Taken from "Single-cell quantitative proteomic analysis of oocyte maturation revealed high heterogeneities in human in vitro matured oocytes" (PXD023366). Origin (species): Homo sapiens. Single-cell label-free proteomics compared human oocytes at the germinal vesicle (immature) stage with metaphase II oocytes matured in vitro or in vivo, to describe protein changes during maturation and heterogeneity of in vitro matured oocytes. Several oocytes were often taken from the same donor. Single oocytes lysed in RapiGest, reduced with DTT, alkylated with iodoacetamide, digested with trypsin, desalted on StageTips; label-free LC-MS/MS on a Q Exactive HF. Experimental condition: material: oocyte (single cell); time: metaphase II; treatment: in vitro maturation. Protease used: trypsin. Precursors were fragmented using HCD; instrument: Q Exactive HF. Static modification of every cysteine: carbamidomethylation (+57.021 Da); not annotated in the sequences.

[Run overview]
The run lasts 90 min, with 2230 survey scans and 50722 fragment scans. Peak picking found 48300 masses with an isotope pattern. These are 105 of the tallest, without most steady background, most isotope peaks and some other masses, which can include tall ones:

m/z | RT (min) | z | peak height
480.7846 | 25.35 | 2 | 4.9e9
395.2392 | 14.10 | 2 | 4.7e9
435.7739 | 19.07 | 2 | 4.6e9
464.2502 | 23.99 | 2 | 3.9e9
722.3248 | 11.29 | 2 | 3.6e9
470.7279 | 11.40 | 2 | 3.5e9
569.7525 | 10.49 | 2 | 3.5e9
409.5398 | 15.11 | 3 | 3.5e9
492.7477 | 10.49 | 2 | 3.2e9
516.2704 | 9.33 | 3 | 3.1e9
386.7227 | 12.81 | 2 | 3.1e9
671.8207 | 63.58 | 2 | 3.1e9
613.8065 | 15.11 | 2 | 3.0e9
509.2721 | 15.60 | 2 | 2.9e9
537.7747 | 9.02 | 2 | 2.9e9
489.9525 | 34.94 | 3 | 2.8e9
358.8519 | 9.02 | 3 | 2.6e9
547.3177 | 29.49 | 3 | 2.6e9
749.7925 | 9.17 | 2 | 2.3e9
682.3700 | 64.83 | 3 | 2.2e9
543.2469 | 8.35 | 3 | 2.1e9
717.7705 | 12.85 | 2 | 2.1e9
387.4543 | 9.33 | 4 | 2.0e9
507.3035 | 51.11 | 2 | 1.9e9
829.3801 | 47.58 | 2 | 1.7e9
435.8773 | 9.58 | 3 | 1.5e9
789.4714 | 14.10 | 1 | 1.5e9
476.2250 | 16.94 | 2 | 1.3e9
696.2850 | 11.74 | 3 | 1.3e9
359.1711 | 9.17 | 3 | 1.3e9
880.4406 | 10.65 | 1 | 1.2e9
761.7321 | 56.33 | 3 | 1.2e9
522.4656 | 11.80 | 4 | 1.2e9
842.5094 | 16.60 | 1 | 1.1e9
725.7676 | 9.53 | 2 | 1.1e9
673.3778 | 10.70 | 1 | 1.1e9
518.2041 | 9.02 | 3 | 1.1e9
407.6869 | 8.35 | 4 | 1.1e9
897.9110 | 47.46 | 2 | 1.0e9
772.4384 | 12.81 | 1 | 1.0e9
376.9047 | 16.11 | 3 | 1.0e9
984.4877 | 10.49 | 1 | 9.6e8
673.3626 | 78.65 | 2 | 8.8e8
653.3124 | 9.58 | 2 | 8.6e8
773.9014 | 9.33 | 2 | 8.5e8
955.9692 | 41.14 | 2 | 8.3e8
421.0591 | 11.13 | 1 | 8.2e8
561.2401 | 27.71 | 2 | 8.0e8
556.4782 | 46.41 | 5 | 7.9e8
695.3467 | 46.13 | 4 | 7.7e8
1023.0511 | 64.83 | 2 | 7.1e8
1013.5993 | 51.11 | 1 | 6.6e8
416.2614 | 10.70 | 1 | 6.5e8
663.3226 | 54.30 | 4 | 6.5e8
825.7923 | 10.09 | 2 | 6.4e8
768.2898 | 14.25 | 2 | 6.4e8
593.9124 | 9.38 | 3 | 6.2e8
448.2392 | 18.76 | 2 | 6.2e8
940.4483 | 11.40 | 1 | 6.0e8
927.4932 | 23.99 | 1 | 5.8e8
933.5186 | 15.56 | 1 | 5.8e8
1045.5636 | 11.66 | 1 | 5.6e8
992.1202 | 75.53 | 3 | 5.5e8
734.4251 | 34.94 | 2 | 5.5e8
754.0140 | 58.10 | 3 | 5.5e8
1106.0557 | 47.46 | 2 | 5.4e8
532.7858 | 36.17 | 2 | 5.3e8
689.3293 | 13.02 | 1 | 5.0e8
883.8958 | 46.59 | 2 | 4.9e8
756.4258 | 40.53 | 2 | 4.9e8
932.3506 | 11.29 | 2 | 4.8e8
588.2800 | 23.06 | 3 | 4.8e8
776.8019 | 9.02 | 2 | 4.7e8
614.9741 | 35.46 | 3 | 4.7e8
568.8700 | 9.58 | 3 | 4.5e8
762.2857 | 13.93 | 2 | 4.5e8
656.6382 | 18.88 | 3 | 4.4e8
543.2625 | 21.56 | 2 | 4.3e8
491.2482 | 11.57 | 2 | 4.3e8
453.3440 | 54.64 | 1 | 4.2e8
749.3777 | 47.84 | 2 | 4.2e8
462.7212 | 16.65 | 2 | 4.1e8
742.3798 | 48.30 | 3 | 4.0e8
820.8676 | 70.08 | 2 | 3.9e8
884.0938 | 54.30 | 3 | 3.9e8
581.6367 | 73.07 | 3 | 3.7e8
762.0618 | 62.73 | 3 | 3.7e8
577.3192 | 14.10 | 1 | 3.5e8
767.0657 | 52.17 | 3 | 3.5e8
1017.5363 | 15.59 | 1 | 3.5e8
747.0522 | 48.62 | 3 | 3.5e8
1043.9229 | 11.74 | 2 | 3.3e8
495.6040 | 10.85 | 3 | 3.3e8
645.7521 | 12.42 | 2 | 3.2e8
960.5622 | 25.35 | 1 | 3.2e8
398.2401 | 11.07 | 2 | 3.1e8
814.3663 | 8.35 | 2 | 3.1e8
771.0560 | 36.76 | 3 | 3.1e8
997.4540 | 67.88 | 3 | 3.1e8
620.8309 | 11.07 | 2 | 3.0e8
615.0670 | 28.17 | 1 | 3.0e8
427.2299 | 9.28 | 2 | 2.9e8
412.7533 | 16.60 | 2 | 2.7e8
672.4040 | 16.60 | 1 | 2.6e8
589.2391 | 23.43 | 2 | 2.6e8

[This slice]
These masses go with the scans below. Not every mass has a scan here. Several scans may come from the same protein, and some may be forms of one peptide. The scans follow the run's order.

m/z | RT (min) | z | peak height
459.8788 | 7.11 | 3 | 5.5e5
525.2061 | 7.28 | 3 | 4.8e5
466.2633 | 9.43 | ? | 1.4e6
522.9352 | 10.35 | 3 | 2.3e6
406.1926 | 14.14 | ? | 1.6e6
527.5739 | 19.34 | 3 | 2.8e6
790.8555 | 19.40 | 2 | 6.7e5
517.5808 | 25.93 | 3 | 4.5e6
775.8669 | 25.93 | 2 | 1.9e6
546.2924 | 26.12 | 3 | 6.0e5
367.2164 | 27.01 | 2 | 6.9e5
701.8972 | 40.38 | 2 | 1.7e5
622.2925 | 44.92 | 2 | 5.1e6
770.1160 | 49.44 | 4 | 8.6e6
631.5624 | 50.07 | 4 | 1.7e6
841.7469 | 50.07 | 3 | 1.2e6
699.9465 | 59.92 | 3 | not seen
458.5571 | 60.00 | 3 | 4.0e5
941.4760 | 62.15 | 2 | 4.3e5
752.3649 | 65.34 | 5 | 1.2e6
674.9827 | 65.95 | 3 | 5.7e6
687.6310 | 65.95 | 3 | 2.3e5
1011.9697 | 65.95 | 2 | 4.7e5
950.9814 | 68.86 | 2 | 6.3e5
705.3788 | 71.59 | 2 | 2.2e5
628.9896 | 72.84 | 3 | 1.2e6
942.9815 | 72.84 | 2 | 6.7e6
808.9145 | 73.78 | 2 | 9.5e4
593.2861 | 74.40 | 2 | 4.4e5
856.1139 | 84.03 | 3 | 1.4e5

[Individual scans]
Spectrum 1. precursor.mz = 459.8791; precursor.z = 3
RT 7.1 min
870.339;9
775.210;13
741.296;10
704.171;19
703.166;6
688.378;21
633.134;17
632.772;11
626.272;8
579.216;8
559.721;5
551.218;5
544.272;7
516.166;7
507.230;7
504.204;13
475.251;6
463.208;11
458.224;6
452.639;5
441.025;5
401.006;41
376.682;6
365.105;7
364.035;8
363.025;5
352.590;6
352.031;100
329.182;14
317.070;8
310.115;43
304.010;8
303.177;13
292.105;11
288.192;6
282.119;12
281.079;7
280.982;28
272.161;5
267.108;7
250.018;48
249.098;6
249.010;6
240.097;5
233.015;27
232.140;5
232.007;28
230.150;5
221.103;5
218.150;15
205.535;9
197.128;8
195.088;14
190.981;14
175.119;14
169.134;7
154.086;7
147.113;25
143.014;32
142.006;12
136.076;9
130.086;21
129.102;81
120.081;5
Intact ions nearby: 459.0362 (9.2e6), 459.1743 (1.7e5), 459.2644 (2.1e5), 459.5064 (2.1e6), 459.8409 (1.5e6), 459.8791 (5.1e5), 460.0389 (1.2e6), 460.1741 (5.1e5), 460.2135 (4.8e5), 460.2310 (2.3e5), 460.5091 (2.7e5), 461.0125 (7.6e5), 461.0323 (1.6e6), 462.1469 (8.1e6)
Peak annotations: immonium Y at 136.076; y(1) at 175.119; y(3) at 303.177; b(6) 2+ at 376.682; y(4) at 463.208; y(8) 2+ at 504.204; y(9)-H2O 2+ at 559.721; y(5) at 626.272; y(10) 2+ at 632.772; y(6) at 741.296; y(7) at 870.339
Peptide matches:
#1 LKEHEDYCGAR: 90%

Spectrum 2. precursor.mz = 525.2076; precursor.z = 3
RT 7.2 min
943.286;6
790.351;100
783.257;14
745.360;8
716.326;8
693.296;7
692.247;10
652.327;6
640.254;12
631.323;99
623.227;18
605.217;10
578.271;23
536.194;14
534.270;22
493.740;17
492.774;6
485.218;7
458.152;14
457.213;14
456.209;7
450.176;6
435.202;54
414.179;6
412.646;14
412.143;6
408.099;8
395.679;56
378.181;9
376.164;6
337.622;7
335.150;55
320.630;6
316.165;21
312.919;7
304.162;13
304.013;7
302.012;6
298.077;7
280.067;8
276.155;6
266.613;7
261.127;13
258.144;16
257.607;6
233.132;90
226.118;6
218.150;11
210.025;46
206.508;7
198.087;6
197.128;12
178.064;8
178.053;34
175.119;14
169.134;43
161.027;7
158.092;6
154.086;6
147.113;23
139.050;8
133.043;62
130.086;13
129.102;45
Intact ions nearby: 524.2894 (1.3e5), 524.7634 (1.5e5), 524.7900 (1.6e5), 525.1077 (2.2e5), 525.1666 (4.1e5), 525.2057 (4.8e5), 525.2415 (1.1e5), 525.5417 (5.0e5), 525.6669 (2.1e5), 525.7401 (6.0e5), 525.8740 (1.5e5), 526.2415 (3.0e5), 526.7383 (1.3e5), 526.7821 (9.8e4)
Peak annotations: y(1)-H2O at 129.102; y(1)-NH3 at 130.086; immonium C(cam) at 133.043; y(1) at 147.113; y(2) at 218.150; y(6) 2+ at 316.165; b(3) at 376.164; y(3) at 378.181; SCC internal at 408.099; CPVG internal at 414.179; y(4) at 435.202; PVGCA internal at 485.218; y(5) at 534.270; b(4) at 536.194; b(5)-H2O at 605.217; b(5) at 623.227; y(6) at 631.323; b(6) at 783.257; b(7) at 943.286
Peptide matches:
#1 KSCCSCCPVGCAK: 99%

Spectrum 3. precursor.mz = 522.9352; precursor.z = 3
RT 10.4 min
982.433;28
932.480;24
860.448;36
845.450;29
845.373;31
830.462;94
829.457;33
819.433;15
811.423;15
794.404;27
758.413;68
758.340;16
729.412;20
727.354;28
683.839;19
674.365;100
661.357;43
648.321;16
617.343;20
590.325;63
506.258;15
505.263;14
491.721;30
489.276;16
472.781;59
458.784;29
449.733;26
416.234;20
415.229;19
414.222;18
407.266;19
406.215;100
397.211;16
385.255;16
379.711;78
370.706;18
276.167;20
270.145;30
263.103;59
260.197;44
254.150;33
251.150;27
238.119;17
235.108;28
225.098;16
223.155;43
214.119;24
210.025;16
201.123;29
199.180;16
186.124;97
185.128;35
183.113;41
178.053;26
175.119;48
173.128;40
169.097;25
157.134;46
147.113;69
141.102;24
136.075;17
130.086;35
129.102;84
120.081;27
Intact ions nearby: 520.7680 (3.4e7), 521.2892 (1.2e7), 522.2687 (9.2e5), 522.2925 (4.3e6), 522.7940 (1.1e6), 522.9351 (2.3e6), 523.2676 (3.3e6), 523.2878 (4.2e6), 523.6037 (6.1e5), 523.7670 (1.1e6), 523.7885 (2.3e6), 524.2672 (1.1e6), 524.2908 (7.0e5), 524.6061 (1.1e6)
Peak annotations: a(2) at 173.128; y(1) at 175.119; b(2)-H2O at 183.113; b(2) at 201.123; b(3)-H2O at 254.150; y(2) at 276.167; y(8) 2+ at 491.721; y(4) at 506.258; y(11) 2+ at 648.321; y(12) 2+ at 683.839; y(13) 2+ at 727.354; y(6) at 758.340; y(7) at 845.373; y(8) at 982.433
Peptide matches:
#1 LSASLLHSHDTETR: 99%

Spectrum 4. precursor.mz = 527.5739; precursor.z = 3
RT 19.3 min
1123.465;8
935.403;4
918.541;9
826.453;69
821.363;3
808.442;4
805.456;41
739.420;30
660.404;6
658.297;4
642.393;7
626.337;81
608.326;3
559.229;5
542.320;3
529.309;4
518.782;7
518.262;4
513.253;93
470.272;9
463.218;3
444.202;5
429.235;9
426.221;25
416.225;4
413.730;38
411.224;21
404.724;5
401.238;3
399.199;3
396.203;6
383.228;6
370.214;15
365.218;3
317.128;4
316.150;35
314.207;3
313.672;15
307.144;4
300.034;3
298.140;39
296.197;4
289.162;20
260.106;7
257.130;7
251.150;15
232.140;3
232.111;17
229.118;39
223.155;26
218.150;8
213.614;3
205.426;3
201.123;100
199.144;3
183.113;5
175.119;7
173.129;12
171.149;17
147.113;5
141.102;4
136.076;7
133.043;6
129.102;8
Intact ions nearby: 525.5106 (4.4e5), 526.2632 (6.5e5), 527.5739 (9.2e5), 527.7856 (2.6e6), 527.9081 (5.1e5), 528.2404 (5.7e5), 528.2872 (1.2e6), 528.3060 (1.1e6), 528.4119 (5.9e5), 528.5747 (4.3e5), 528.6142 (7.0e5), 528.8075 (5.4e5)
Peak annotations: y(1)-H2O at 129.102; immonium C(cam) at 133.043; immonium Y at 136.076; y(1) at 147.113; a(2) at 171.149; b(2) at 199.144; y(2) at 307.144; y(3) at 444.202; y(4) at 559.229; y(5) at 658.297; y(6) at 821.363; y(7) at 935.403; y(9) at 1123.465
Peptide matches:
#1 VVCVGMNYVDHCK: 90%
Probably co-isolated: DLSLLSHGGR, charge 2, m/z 527.79; its peaks: y(1) at 175.119; b(2) at 229.118; y(2) at 232.140; y(3) at 289.162; b(3) at 316.150; y(4) at 426.221; b(4) at 429.235; y(5) at 513.253; b(5) at 542.320; y(6) at 626.337; y(7) at 739.420; y(8) at 826.453

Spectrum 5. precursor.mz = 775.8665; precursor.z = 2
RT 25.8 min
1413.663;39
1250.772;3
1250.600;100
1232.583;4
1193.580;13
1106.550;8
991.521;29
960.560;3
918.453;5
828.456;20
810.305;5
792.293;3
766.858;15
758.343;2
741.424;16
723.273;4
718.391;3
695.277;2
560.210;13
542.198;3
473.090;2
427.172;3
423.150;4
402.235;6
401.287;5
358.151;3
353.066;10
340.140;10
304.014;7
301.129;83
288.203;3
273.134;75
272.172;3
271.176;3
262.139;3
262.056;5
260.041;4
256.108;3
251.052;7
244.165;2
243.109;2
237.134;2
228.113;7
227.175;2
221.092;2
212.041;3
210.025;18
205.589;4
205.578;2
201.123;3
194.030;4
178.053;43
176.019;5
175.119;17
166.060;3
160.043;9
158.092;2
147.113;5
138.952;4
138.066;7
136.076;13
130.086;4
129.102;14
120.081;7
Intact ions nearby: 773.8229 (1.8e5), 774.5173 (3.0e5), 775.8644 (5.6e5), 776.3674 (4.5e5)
Peak annotations: immonium Y at 136.076; y(1)-NH3 at 158.092; y(1) at 175.119; YG internal at 221.092; LL internal at 227.175; y(2)-NH3 at 271.176; a(2) at 273.134; y(2) at 288.203; b(2) at 301.129; b(3)-H2O at 340.140; b(3) at 358.151; y(3) at 401.287; YGSD internal at 423.150; b(4)-H2O at 427.172; b(5)-H2O at 542.198; b(5) at 560.210; a(6) at 695.277; b(6) at 723.273; y(6) at 741.424; precursor-H2O 2+ at 766.858; b(7)-H2O at 792.293; b(7) at 810.305; y(7) at 828.456; y(8) at 991.521; y(9) at 1106.550; y(10) at 1193.580; y(11)-H2O at 1232.583; y(11) at 1250.600; y(12) at 1413.663
Peptide matches:
#1 HYGSDYSPNELLR: 99%

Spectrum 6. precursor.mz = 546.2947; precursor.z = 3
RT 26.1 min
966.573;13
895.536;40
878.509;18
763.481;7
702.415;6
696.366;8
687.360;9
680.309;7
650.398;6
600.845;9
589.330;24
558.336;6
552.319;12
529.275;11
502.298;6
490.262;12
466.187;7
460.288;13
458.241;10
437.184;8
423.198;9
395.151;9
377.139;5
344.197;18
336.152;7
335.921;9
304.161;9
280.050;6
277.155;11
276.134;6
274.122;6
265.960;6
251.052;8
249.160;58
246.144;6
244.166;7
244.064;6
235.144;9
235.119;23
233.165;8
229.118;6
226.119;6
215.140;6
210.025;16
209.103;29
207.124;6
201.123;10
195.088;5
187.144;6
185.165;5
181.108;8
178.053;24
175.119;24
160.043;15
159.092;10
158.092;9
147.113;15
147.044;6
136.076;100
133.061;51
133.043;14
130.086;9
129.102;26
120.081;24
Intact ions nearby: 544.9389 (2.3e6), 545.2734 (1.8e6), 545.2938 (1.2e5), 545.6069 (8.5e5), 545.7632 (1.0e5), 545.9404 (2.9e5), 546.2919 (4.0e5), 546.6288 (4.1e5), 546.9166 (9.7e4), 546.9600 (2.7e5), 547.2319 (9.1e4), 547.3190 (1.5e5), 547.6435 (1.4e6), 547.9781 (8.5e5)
Peak annotations: immonium C(cam) at 133.043; y(1) at 133.061; immonium Y at 136.076; HA-CO internal at 181.108; TL-CO internal at 187.144; VT internal at 201.123; PH-CO internal at 207.124; HA internal at 209.103; TL internal at 215.140; y(2)-NH3 at 229.118; PH internal at 235.119; y(2) at 246.144; a(2) at 249.160; IC internal at 274.122; b(2) at 277.155; b(5) 2+ at 336.152; CPH internal at 395.151; b(3) at 437.184; CPHA internal at 466.187; y(10) 2+ at 552.319; y(11) 2+ at 600.845; PVRPVT internal at 650.398; b(12)-H2O 2+ at 687.360; b(12) 2+ at 696.366; y(8)-NH3 at 878.509; y(8) at 895.536; y(9) at 966.573
Peptide matches:
#1 YICPHAPVRPVTLN: 99%

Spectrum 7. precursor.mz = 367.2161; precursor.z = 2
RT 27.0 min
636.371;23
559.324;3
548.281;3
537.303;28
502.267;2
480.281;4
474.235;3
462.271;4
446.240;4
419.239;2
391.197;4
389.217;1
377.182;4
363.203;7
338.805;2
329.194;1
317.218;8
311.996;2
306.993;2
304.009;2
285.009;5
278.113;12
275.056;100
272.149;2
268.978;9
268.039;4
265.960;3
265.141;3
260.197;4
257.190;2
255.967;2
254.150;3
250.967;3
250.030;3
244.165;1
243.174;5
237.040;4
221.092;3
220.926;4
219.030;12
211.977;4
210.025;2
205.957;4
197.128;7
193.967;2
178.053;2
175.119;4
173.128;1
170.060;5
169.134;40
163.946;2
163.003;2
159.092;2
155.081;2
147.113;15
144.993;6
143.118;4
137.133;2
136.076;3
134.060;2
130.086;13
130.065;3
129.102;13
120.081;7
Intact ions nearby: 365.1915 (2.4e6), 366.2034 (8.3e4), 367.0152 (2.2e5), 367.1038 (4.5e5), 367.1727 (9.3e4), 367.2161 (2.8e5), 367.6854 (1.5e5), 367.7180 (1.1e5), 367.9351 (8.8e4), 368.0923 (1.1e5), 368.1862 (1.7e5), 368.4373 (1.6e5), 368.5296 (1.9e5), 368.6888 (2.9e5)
Peak annotations: y(1)-H2O at 129.102; y(1)-NH3 at 130.086; immonium Y at 136.076; y(1) at 147.113; a(2) at 169.134; b(2) at 197.128; b(3) at 254.150; y(2) at 260.197; GYG internal at 278.113; y(3) at 317.218; VGYG internal at 377.182; GYGI internal at 391.197; a(5) at 446.240; y(4)-H2O at 462.271; b(5) at 474.235; y(4) at 480.281; y(5) at 537.303; y(6) at 636.371
Peptide matches:
#1 PVGYGIK: 99%

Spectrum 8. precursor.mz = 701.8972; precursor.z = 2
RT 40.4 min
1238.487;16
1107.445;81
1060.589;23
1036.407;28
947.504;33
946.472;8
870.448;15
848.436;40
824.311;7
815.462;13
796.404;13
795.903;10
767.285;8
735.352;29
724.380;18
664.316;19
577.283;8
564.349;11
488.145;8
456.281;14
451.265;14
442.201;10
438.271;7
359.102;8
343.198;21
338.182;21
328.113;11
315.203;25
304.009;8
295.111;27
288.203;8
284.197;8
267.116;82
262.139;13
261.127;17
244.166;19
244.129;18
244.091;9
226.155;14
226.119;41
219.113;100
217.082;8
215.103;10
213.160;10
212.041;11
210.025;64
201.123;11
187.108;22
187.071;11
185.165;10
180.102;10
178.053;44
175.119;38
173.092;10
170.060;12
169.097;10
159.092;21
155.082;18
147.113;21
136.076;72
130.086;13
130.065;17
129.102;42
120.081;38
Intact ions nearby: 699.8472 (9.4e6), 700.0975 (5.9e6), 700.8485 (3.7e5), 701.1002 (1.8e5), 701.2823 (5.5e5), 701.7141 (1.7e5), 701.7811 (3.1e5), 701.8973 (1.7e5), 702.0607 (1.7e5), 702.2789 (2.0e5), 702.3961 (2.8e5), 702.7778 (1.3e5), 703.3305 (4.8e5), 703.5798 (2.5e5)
Peak annotations: y(1)-H2O at 129.102; y(1)-NH3 at 130.086; y(1) at 147.113; b(2)-H2O at 155.082; b(2) at 173.092; b(3)-H2O at 226.119; b(3) at 244.129; y(2) at 262.139; AVL internal at 284.197; a(4) at 315.203; b(4) at 343.198; b(5)-H2O at 438.271; b(5) at 456.281; y(5) at 577.283; y(6) at 664.316; y(7) at 735.352; y(8) at 848.436; y(9) at 947.504; y(10) at 1060.589
Peptide matches:
#1 ATAVLVIASTDVDK: 99%

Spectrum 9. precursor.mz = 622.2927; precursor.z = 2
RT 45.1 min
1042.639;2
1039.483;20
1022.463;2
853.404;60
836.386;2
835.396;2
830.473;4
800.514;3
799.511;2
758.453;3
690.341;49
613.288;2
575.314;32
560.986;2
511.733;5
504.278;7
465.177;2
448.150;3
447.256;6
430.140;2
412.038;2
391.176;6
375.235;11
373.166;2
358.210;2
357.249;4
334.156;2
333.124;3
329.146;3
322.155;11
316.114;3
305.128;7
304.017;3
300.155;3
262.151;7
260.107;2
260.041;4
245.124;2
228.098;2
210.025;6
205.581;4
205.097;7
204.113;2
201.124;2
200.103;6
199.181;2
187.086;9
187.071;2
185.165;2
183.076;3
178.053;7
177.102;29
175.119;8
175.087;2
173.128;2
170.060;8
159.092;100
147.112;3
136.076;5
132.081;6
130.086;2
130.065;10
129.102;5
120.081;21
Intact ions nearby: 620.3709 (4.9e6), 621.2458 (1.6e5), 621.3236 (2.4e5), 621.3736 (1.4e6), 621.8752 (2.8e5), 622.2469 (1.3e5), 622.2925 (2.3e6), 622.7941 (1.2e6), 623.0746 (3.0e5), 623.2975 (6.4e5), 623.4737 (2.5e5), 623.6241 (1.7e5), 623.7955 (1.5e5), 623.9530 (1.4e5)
Peak annotations: immonium F at 120.081; immonium Y at 136.076; immonium W at 159.092; IS-CO internal at 173.128; y(1) at 175.119; a(2) at 177.102; DA internal at 187.071; b(2)-H2O at 187.086; IS internal at 201.124; b(2) at 205.097; y(2)-NH3 at 245.124; y(2) at 262.151; DAE internal at 316.114; FW internal at 334.156; y(3)-NH3 at 358.210; b(3)-H2O at 373.166; y(3) at 375.235; b(3) at 391.176; WYD internal at 465.177; y(4) at 504.278; y(8)-NH3 2+ at 511.733; y(5) at 575.314; precursor-H2O 2+ at 613.288; y(6) at 690.341; y(7)-H2O at 835.396; y(7)-NH3 at 836.386; y(7) at 853.404; y(8)-NH3 at 1022.463; y(8) at 1039.483
Peptide matches:
#1 GFWYDAEISR: 99%

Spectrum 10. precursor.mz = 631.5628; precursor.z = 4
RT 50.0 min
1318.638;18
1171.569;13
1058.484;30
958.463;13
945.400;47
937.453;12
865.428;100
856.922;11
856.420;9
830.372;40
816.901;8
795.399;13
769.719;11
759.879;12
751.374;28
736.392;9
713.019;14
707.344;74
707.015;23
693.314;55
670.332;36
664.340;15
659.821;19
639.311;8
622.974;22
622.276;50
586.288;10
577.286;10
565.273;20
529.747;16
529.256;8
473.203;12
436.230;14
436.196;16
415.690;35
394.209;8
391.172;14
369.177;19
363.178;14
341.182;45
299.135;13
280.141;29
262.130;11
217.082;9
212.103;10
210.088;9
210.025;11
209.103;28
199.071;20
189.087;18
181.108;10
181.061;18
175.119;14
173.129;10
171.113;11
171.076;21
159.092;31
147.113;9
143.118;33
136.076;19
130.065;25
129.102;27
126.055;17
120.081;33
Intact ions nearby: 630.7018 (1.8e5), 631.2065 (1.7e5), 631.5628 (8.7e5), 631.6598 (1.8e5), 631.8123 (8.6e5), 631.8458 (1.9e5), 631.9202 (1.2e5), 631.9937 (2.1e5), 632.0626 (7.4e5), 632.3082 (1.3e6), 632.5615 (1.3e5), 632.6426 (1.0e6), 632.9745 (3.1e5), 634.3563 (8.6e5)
Peak annotations: immonium F at 120.081; GL-CO internal at 143.118; immonium W at 159.092; GL internal at 171.113; y(1) at 175.119; AH-CO internal at 181.108; a(2) at 189.087; b(2)-H2O at 199.071; AH internal at 209.103; y(3)-NH3 2+ at 210.088; PN internal at 212.103; b(2) at 217.082; AAH internal at 280.141; PNS internal at 299.135; b(4)-H2O at 369.177; y(6) 2+ at 415.690; y(3) at 436.196; y(7) 2+ at 473.203; y(8) 2+ at 529.747; y(14) 3+ at 577.286; b(6) at 586.288; y(4) at 622.276; y(15) 3+ at 622.974; b(7)-H2O at 639.311; y(10) 2+ at 659.821; y(17) 3+ at 670.332; y(5) at 693.314; y(18) 3+ at 713.019; y(12)-NH3 2+ at 751.374; y(12) 2+ at 759.879; y(20) 3+ at 769.719; y(13) 2+ at 816.901; y(6) at 830.372; y(14)-H2O 2+ at 856.420; y(14)-NH3 2+ at 856.922; y(14) 2+ at 865.428; y(7) at 945.400; y(8) at 1058.484; y(9) at 1171.569; y(10) at 1318.638
Peptide matches:
#1 ESGLQAAHPNSIFLIDHAWTCR: 99%

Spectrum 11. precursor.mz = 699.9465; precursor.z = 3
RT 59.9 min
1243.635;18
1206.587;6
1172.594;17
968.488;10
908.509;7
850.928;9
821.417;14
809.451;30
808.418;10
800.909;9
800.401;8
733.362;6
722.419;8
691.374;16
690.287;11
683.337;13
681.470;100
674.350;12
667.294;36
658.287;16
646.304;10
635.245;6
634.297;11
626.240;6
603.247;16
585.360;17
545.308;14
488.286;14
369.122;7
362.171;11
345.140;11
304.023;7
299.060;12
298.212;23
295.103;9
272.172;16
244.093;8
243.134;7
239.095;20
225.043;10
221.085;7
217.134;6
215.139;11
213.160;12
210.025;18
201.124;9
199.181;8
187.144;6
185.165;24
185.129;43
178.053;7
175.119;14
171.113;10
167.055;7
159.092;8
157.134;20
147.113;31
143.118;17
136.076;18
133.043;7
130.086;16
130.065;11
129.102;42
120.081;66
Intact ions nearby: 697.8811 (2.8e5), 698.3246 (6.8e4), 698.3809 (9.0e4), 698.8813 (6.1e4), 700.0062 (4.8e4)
Peak annotations: nothing assigned
Peptide matches: no reliable match

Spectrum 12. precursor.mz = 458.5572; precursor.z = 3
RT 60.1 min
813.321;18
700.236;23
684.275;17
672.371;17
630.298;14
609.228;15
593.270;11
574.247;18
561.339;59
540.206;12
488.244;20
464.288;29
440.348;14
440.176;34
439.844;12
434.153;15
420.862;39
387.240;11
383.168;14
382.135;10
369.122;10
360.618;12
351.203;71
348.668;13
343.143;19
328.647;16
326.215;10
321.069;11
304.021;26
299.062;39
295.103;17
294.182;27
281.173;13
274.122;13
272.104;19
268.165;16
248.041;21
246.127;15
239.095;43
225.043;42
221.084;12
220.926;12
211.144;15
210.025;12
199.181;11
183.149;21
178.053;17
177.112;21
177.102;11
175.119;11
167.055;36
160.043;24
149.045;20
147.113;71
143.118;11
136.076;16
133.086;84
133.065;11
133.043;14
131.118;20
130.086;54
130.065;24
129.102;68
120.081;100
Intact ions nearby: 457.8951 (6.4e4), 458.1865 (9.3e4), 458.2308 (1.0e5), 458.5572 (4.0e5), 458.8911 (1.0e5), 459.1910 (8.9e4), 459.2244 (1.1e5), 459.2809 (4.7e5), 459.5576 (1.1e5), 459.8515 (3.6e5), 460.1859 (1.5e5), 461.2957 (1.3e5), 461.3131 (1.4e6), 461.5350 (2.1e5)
Peak annotations: immonium F at 120.081; y(1)-H2O at 129.102; y(1)-NH3 at 130.086; y(1) at 147.113; b(5) 2+ at 281.173; y(10) 3+ at 420.862; b(5) at 561.339; y(5) at 700.236; y(6) at 813.321
Peptide matches:
#1 LFKTALEEEIK, carrying an iron(III) ion in place of three protons (+52.911 Da) at an undetermined site: 35%

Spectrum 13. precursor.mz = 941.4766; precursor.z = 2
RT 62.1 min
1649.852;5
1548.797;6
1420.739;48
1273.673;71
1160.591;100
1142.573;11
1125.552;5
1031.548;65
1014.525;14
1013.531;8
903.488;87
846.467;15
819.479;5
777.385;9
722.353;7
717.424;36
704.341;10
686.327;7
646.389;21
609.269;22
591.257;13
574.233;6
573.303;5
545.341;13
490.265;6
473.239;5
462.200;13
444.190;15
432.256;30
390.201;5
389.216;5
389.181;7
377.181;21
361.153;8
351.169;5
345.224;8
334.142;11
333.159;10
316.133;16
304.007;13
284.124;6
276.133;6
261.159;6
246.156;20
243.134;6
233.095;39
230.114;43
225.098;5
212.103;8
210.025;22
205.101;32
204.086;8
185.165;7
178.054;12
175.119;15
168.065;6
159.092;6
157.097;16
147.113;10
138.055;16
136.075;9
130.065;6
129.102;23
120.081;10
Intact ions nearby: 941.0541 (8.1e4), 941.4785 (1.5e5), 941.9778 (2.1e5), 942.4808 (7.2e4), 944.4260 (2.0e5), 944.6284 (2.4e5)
Peak annotations: immonium F at 120.081; y(1) at 175.119; a(2) at 205.101; TQ-H2O internal at 212.103; TQ internal at 230.114; b(2) at 233.095; LE internal at 243.134; y(2) at 246.156; FL internal at 261.159; QF internal at 276.133; b(3)-H2O at 316.133; b(3) at 334.142; y(3) at 345.224; MTQ internal at 361.153; TQF internal at 377.181; QFL internal at 389.216; FLE internal at 390.201; y(4) at 432.256; b(4)-H2O at 444.190; b(4) at 462.200; TQFL internal at 490.265; y(5) at 545.341; b(5)-H2O at 591.257; b(5) at 609.269; y(6) at 646.389; b(6)-H2O at 704.341; y(7) at 717.424; b(6) at 722.353; y(8) at 846.467; y(9) at 903.488; y(10)-H2O at 1013.531; y(10)-NH3 at 1014.525; y(10) at 1031.548; y(11)-H2O at 1142.573; y(11) at 1160.591; y(12) at 1273.673; y(13) at 1420.739; y(14) at 1548.797; y(15) at 1649.852
Peptide matches:
#1 TMTQFLEQGEATLSVAR: 99%

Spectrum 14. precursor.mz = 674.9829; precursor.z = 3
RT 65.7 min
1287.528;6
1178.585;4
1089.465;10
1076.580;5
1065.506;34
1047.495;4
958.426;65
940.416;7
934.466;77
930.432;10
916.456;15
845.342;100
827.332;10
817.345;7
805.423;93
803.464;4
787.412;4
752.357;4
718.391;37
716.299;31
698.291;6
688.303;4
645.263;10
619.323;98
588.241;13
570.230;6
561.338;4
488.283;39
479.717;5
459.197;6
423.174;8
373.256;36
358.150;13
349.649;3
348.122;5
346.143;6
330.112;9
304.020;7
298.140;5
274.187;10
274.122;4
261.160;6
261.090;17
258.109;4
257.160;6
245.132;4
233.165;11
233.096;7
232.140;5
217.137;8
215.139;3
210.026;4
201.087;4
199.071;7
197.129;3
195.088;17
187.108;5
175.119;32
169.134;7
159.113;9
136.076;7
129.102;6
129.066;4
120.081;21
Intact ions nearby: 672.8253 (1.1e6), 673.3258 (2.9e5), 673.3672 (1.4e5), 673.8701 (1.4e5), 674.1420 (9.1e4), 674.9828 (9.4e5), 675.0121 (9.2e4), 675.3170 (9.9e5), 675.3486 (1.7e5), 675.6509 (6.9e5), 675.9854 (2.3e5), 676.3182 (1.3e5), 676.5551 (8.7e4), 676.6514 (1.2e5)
Peak annotations: GA internal at 129.066; immonium Y at 136.076; SV-CO internal at 159.113; y(1) at 175.119; SV internal at 187.108; b(2) at 195.088; AE internal at 201.087; LM-CO internal at 217.137; ME-CO internal at 233.096; LM internal at 245.132; y(2)-NH3 at 257.160; EGA internal at 258.109; ME internal at 261.090; y(2) at 274.187; MES-H2O internal at 330.112; VMD internal at 346.143; MES internal at 348.122; b(7)-H2O 2+ at 349.649; b(3) at 358.150; y(3) at 373.256; b(8) 2+ at 423.174; b(4) at 459.197; b(9) 2+ at 479.717; y(4) at 488.283; b(5)-H2O at 570.230; b(5) at 588.241; y(5) at 619.323; b(6) at 645.263; a(7) at 688.303; b(7)-H2O at 698.291; b(7) at 716.299; y(6) at 718.391; y(7)-H2O at 787.412; y(7) at 805.423; a(8) at 817.345; b(8)-H2O at 827.332; b(8) at 845.342; y(8)-H2O at 916.456; a(9) at 930.432; y(8) at 934.466; b(9)-H2O at 940.416; b(9) at 958.426; y(9)-H2O at 1047.495; y(9) at 1065.506; b(10) at 1089.465; y(10) at 1178.585; b(12)-H2O at 1287.528
Peptide matches:
#1 GHYTEGAELMESVMDVVR: 99%

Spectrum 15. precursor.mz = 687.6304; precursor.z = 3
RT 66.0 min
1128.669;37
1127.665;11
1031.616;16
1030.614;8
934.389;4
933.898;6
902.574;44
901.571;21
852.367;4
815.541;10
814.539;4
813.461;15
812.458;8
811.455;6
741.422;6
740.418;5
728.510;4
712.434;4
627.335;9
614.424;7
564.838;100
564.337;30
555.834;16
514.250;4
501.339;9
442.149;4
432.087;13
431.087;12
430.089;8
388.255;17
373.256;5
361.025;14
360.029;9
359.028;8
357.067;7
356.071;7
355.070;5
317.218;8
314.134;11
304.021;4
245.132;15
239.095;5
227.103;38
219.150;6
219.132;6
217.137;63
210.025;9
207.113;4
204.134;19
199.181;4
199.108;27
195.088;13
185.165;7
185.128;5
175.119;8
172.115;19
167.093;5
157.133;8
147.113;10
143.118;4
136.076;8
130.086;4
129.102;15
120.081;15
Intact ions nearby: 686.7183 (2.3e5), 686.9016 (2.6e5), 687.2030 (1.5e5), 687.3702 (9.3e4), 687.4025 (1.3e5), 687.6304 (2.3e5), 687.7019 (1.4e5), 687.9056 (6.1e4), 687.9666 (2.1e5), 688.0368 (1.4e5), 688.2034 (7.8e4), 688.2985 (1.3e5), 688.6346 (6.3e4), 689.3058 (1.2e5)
Peak annotations: nothing assigned
Peptide matches: no confident match

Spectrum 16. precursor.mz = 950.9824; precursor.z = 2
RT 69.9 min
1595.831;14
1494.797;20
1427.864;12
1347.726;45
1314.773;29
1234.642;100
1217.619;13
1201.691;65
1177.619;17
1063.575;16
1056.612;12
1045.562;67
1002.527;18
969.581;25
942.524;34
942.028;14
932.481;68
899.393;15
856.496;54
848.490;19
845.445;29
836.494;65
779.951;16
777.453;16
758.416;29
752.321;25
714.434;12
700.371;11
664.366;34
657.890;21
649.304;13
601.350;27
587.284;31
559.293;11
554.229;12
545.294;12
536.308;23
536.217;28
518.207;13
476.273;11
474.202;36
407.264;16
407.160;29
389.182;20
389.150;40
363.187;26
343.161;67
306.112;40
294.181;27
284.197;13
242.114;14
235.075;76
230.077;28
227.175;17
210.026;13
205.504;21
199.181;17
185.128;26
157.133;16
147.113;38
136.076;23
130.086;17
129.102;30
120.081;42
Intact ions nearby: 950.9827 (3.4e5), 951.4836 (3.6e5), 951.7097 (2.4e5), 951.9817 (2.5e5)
Peak annotations: immonium F at 120.081; y(1)-H2O at 129.102; y(1)-NH3 at 130.086; y(1) at 147.113; AI-CO internal at 157.133; AI internal at 185.128; b(2) at 235.075; b(3)-CH4SO at 242.114; y(2) at 294.181; b(3) at 306.112; b(4)-CH4SO at 343.161; b(4)-H2O at 389.150; b(4) at 407.160; y(3) at 407.264; b(5)-H2O at 536.217; y(4) at 536.308; b(5) at 554.229; b(6)-H2O at 649.304; y(5) at 664.366; y(6) at 777.453; y(7) at 848.490; y(9)-H2O at 1045.562; y(9) at 1063.575; y(10) at 1177.619; y(11)-NH3 at 1217.619; y(11) at 1234.642; y(12) at 1347.726; y(13) at 1494.797; y(14) at 1595.831
Peptide matches:
#1 M(+15.99)SATFIGNNTAIQELFK: 99%

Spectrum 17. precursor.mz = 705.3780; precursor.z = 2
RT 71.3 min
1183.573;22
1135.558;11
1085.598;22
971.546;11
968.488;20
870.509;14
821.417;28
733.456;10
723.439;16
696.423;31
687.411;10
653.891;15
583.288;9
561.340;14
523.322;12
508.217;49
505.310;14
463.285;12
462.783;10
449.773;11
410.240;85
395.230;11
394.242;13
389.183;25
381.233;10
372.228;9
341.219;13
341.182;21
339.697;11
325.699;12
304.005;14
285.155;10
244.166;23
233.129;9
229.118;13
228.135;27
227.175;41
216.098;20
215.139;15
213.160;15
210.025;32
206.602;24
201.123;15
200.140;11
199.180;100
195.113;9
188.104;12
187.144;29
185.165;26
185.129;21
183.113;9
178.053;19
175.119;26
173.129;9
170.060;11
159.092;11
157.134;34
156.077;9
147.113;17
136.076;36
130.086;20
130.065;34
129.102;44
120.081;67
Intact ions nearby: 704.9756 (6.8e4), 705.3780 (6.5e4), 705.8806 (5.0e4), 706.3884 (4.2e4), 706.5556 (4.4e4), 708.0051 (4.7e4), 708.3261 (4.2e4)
Peak annotations: immonium F at 120.081; y(1)-H2O at 129.102; y(1)-NH3 at 130.086; y(1) at 147.113; SI-CO internal at 173.129; SI-H2O internal at 183.113; NT-CO internal at 188.104; a(2) at 199.180; IN-CO internal at 200.140; SI internal at 201.123; NT internal at 216.098; b(2) at 227.175; IN internal at 228.135; y(2) at 244.166; b(3) at 341.219; y(4)-H3PO4 at 410.240; y(4) at 508.217; y(5)-H3PO4 at 523.322; y(10)-H2O 2+ at 583.288; y(7)-H3PO4 at 723.439; y(7) at 821.417; y(8)-H3PO4 at 870.509; y(8) at 968.488; y(10)-H3PO4 at 1085.598; y(10) at 1183.573
Peptide matches:
#1 IINTFSILPS(+79.97)PK: 98%

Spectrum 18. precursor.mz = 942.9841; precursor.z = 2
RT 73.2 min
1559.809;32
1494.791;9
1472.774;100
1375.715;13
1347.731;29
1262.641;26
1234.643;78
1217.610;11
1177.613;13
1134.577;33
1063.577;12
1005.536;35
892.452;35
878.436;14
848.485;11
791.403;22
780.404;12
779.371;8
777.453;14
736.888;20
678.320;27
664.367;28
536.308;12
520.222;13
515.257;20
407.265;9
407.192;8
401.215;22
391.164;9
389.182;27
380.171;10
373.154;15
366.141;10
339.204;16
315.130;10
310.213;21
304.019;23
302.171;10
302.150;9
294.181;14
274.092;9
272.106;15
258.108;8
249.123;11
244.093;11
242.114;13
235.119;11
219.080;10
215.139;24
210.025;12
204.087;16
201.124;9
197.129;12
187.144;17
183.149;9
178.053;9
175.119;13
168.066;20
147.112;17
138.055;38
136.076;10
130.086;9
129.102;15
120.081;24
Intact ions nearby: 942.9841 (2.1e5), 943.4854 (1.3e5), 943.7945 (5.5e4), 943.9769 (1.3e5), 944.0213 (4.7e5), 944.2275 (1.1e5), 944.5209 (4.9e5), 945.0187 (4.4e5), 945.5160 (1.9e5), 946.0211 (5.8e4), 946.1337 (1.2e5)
Relative to scan 16, the neutral mass is about 16.00 Da lighter. The peaks in common include that scan's y(5), y(6), y(7), y(9), y(10), y(11), y(12) and y(13). Shifted by that mass: that scan's b(2) to 219.080, b(4) to 391.164.
Peak annotations: immonium F at 120.081; y(1)-H2O at 129.102; y(1)-NH3 at 130.086; y(1) at 147.112; b(2) at 219.080; b(3)-H2O at 272.106; y(2) at 294.181; b(4)-H2O at 373.154; b(4) at 391.164; SATF internal at 407.192; y(3) at 407.265; b(5)-H2O at 520.222; y(4) at 536.308; y(5) at 664.367; y(6) at 777.453; y(7) at 848.485; y(9) at 1063.577; y(10) at 1177.613; y(11)-NH3 at 1217.610; y(11) at 1234.643; y(12) at 1347.731; y(13) at 1494.791
Peptide matches:
#1 MSATFIGNNTAIQELFK: 99%

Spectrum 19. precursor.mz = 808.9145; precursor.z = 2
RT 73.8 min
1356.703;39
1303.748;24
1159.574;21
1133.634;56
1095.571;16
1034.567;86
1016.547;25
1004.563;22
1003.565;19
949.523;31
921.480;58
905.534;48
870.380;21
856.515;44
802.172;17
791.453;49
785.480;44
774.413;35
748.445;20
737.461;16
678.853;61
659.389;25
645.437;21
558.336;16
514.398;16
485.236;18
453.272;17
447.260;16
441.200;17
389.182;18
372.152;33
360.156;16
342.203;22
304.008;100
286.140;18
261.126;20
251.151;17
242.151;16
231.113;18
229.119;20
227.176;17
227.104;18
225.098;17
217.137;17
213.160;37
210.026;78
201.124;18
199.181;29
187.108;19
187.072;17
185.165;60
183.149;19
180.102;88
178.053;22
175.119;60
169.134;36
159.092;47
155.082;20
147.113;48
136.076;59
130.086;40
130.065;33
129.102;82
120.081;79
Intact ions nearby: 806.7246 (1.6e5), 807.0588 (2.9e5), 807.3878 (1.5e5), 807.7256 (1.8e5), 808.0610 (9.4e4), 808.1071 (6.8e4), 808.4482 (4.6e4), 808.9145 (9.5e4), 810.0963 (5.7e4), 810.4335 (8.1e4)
Peak annotations: y(1)-H2O at 129.102; y(1)-NH3 at 130.086; y(1) at 147.113; immonium W at 159.092; b(2) at 261.126; y(12) 2+ at 678.853; y(7) at 785.480; y(8) at 856.515; y(9) at 1016.547; y(12) at 1356.703
Peptide matches:
#1 LM(+15.99)PGWCAPISDLLK: 90%

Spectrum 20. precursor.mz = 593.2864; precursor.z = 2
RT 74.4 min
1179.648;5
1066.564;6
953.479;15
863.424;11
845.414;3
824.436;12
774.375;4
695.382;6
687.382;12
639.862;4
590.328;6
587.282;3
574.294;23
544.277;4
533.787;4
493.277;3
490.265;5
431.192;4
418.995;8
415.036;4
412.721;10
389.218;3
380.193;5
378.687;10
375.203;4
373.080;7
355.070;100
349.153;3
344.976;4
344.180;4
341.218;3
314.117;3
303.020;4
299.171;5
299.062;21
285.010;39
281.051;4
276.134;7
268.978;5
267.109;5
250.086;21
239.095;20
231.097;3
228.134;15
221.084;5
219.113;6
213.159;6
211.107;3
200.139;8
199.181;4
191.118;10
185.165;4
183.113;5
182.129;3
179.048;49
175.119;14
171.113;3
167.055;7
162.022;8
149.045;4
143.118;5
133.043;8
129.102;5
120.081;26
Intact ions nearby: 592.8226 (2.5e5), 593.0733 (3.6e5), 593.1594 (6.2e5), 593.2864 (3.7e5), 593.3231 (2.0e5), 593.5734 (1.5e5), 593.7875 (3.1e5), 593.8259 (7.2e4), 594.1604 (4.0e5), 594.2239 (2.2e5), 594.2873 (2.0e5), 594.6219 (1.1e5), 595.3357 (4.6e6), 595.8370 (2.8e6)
Peak annotations: immonium F at 120.081; immonium C(cam) at 133.043; y(1) at 179.048; a(2) at 191.118; b(2) at 219.113; y(2) at 250.086; y(3) at 349.153; b(4)-H2O at 431.192; b(5)-H2O at 544.277
Peptide matches:
#1 AFTELFQVAC: 60%

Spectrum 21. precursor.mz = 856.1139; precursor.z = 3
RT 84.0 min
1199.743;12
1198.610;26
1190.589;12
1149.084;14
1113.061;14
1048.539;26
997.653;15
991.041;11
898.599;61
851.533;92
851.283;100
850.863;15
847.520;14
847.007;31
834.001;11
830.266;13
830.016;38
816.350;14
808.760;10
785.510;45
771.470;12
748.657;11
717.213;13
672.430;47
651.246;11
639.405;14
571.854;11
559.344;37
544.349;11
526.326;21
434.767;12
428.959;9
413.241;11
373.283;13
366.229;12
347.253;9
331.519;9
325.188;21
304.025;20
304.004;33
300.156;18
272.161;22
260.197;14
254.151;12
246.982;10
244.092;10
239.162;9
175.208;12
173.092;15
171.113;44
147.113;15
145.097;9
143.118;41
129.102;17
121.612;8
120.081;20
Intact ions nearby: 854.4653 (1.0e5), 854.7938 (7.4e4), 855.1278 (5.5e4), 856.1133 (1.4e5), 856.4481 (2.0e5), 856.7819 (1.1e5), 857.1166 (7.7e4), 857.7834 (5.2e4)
Peak annotations: y(1)-H2O at 129.102; a(2) at 143.118; y(1) at 147.113; b(2) at 171.113; b(3)-H2O at 254.151; y(2) at 260.197; b(3) at 272.161; IGE internal at 300.156; b(4)-H2O at 325.188; y(3) at 373.283; IIGE internal at 413.241; y(5) at 559.344; y(6) at 672.430; y(7) at 785.510; y(8) at 898.599; y(20) 2+ at 1048.539; y(23) 2+ at 1198.610
Peptide matches:
#1 VATAQDDITGDGTTSNVLIIGELLK with a sodium ion in place of a proton (+21.982 Da); the site is not settled: 90%

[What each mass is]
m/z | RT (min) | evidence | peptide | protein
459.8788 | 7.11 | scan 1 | LKEHEDYCGAR | TRAFD1
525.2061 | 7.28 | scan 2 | KSCCSCCPVGCAK | MT1X (or a close relative)
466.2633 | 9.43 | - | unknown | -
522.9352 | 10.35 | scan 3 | LSASLLHSHDTETR | PREB
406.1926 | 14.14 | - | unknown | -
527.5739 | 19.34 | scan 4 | VVCVGMNYVDHCK | FAHD2A (or a close relative)
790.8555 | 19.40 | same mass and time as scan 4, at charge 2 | VVCVGMNYVDHCK | FAHD2A (or a close relative)
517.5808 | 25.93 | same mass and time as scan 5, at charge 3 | HYGSDYSPNELLR | CCNI2
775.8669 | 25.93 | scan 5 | HYGSDYSPNELLR | CCNI2
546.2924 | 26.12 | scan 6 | YICPHAPVRPVTLN | LYPLA1
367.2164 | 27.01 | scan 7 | PVGYGIK | EEF1B2
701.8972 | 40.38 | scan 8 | ATAVLVIASTDVDK | EIF2A
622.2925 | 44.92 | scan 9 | GFWYDAEISR | UHRF1
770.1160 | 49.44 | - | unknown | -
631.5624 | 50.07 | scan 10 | ESGLQAAHPNSIFLIDHAWTCR | TTLL12
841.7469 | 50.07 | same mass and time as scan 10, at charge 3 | ESGLQAAHPNSIFLIDHAWTCR | TTLL12
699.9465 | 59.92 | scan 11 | unknown | -
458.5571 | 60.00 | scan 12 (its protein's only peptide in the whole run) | LFKTALEEEIK plus an iron(III) ion in place of three protons (+52.911 Da), site not determined (only a guess) | IQGAP2, if the peptide is right (rests on one peptide)
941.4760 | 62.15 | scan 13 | TMTQFLEQGEATLSVAR | FAHD2A (or a close relative)
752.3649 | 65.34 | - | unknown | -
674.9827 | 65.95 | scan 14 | GHYTEGAELMESVMDVVR | TUBB8
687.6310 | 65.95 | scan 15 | unknown | -
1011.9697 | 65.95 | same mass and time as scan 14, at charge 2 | GHYTEGAELMESVMDVVR | TUBB8
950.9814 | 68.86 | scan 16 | M(+15.99)SATFIGNNTAIQELFK | TUBB8
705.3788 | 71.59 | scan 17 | IINTFSILPS(+79.97)PK | TUBB8 (or a close relative)
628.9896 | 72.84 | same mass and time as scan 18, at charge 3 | MSATFIGNNTAIQELFK | TUBB8
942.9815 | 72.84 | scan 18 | MSATFIGNNTAIQELFK | TUBB8
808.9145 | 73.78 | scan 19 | LM(+15.99)PGWCAPISDLLK | CCNI2
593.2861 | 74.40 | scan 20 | AFTELFQVAC (uncertain) | TTLL12, if the peptide is right
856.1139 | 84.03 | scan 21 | VATAQDDITGDGTTSNVLIIGELLK and a sodium ion in place of a proton (+21.982 Da), position not fixed by the fragments | CCT6A

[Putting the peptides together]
- Scans 4 and 13: 2 peptides of Oxaloacetate tautomerase FAHD2A, mitochondrial (FAHD2A, Q96GK7). These scans cover residues 65-81 and 108-120 of its 314 residues. Each could also come from a close relative.
- Scans 5 and 19: 2 peptides of Cyclin-I2 (CCNI2, Q6ZMN8). These scans cover residues 222-234 and 319-332 of its 369 residues.
- Scans 14, 16, 17 and 18: 3 peptides of Tubulin beta-8 chain (TUBB8, Q3ZCM7). These scans cover residues 104-121, 163-174 and 363-379 of its 444 residues. 1 of the peptides could also come from a close relative.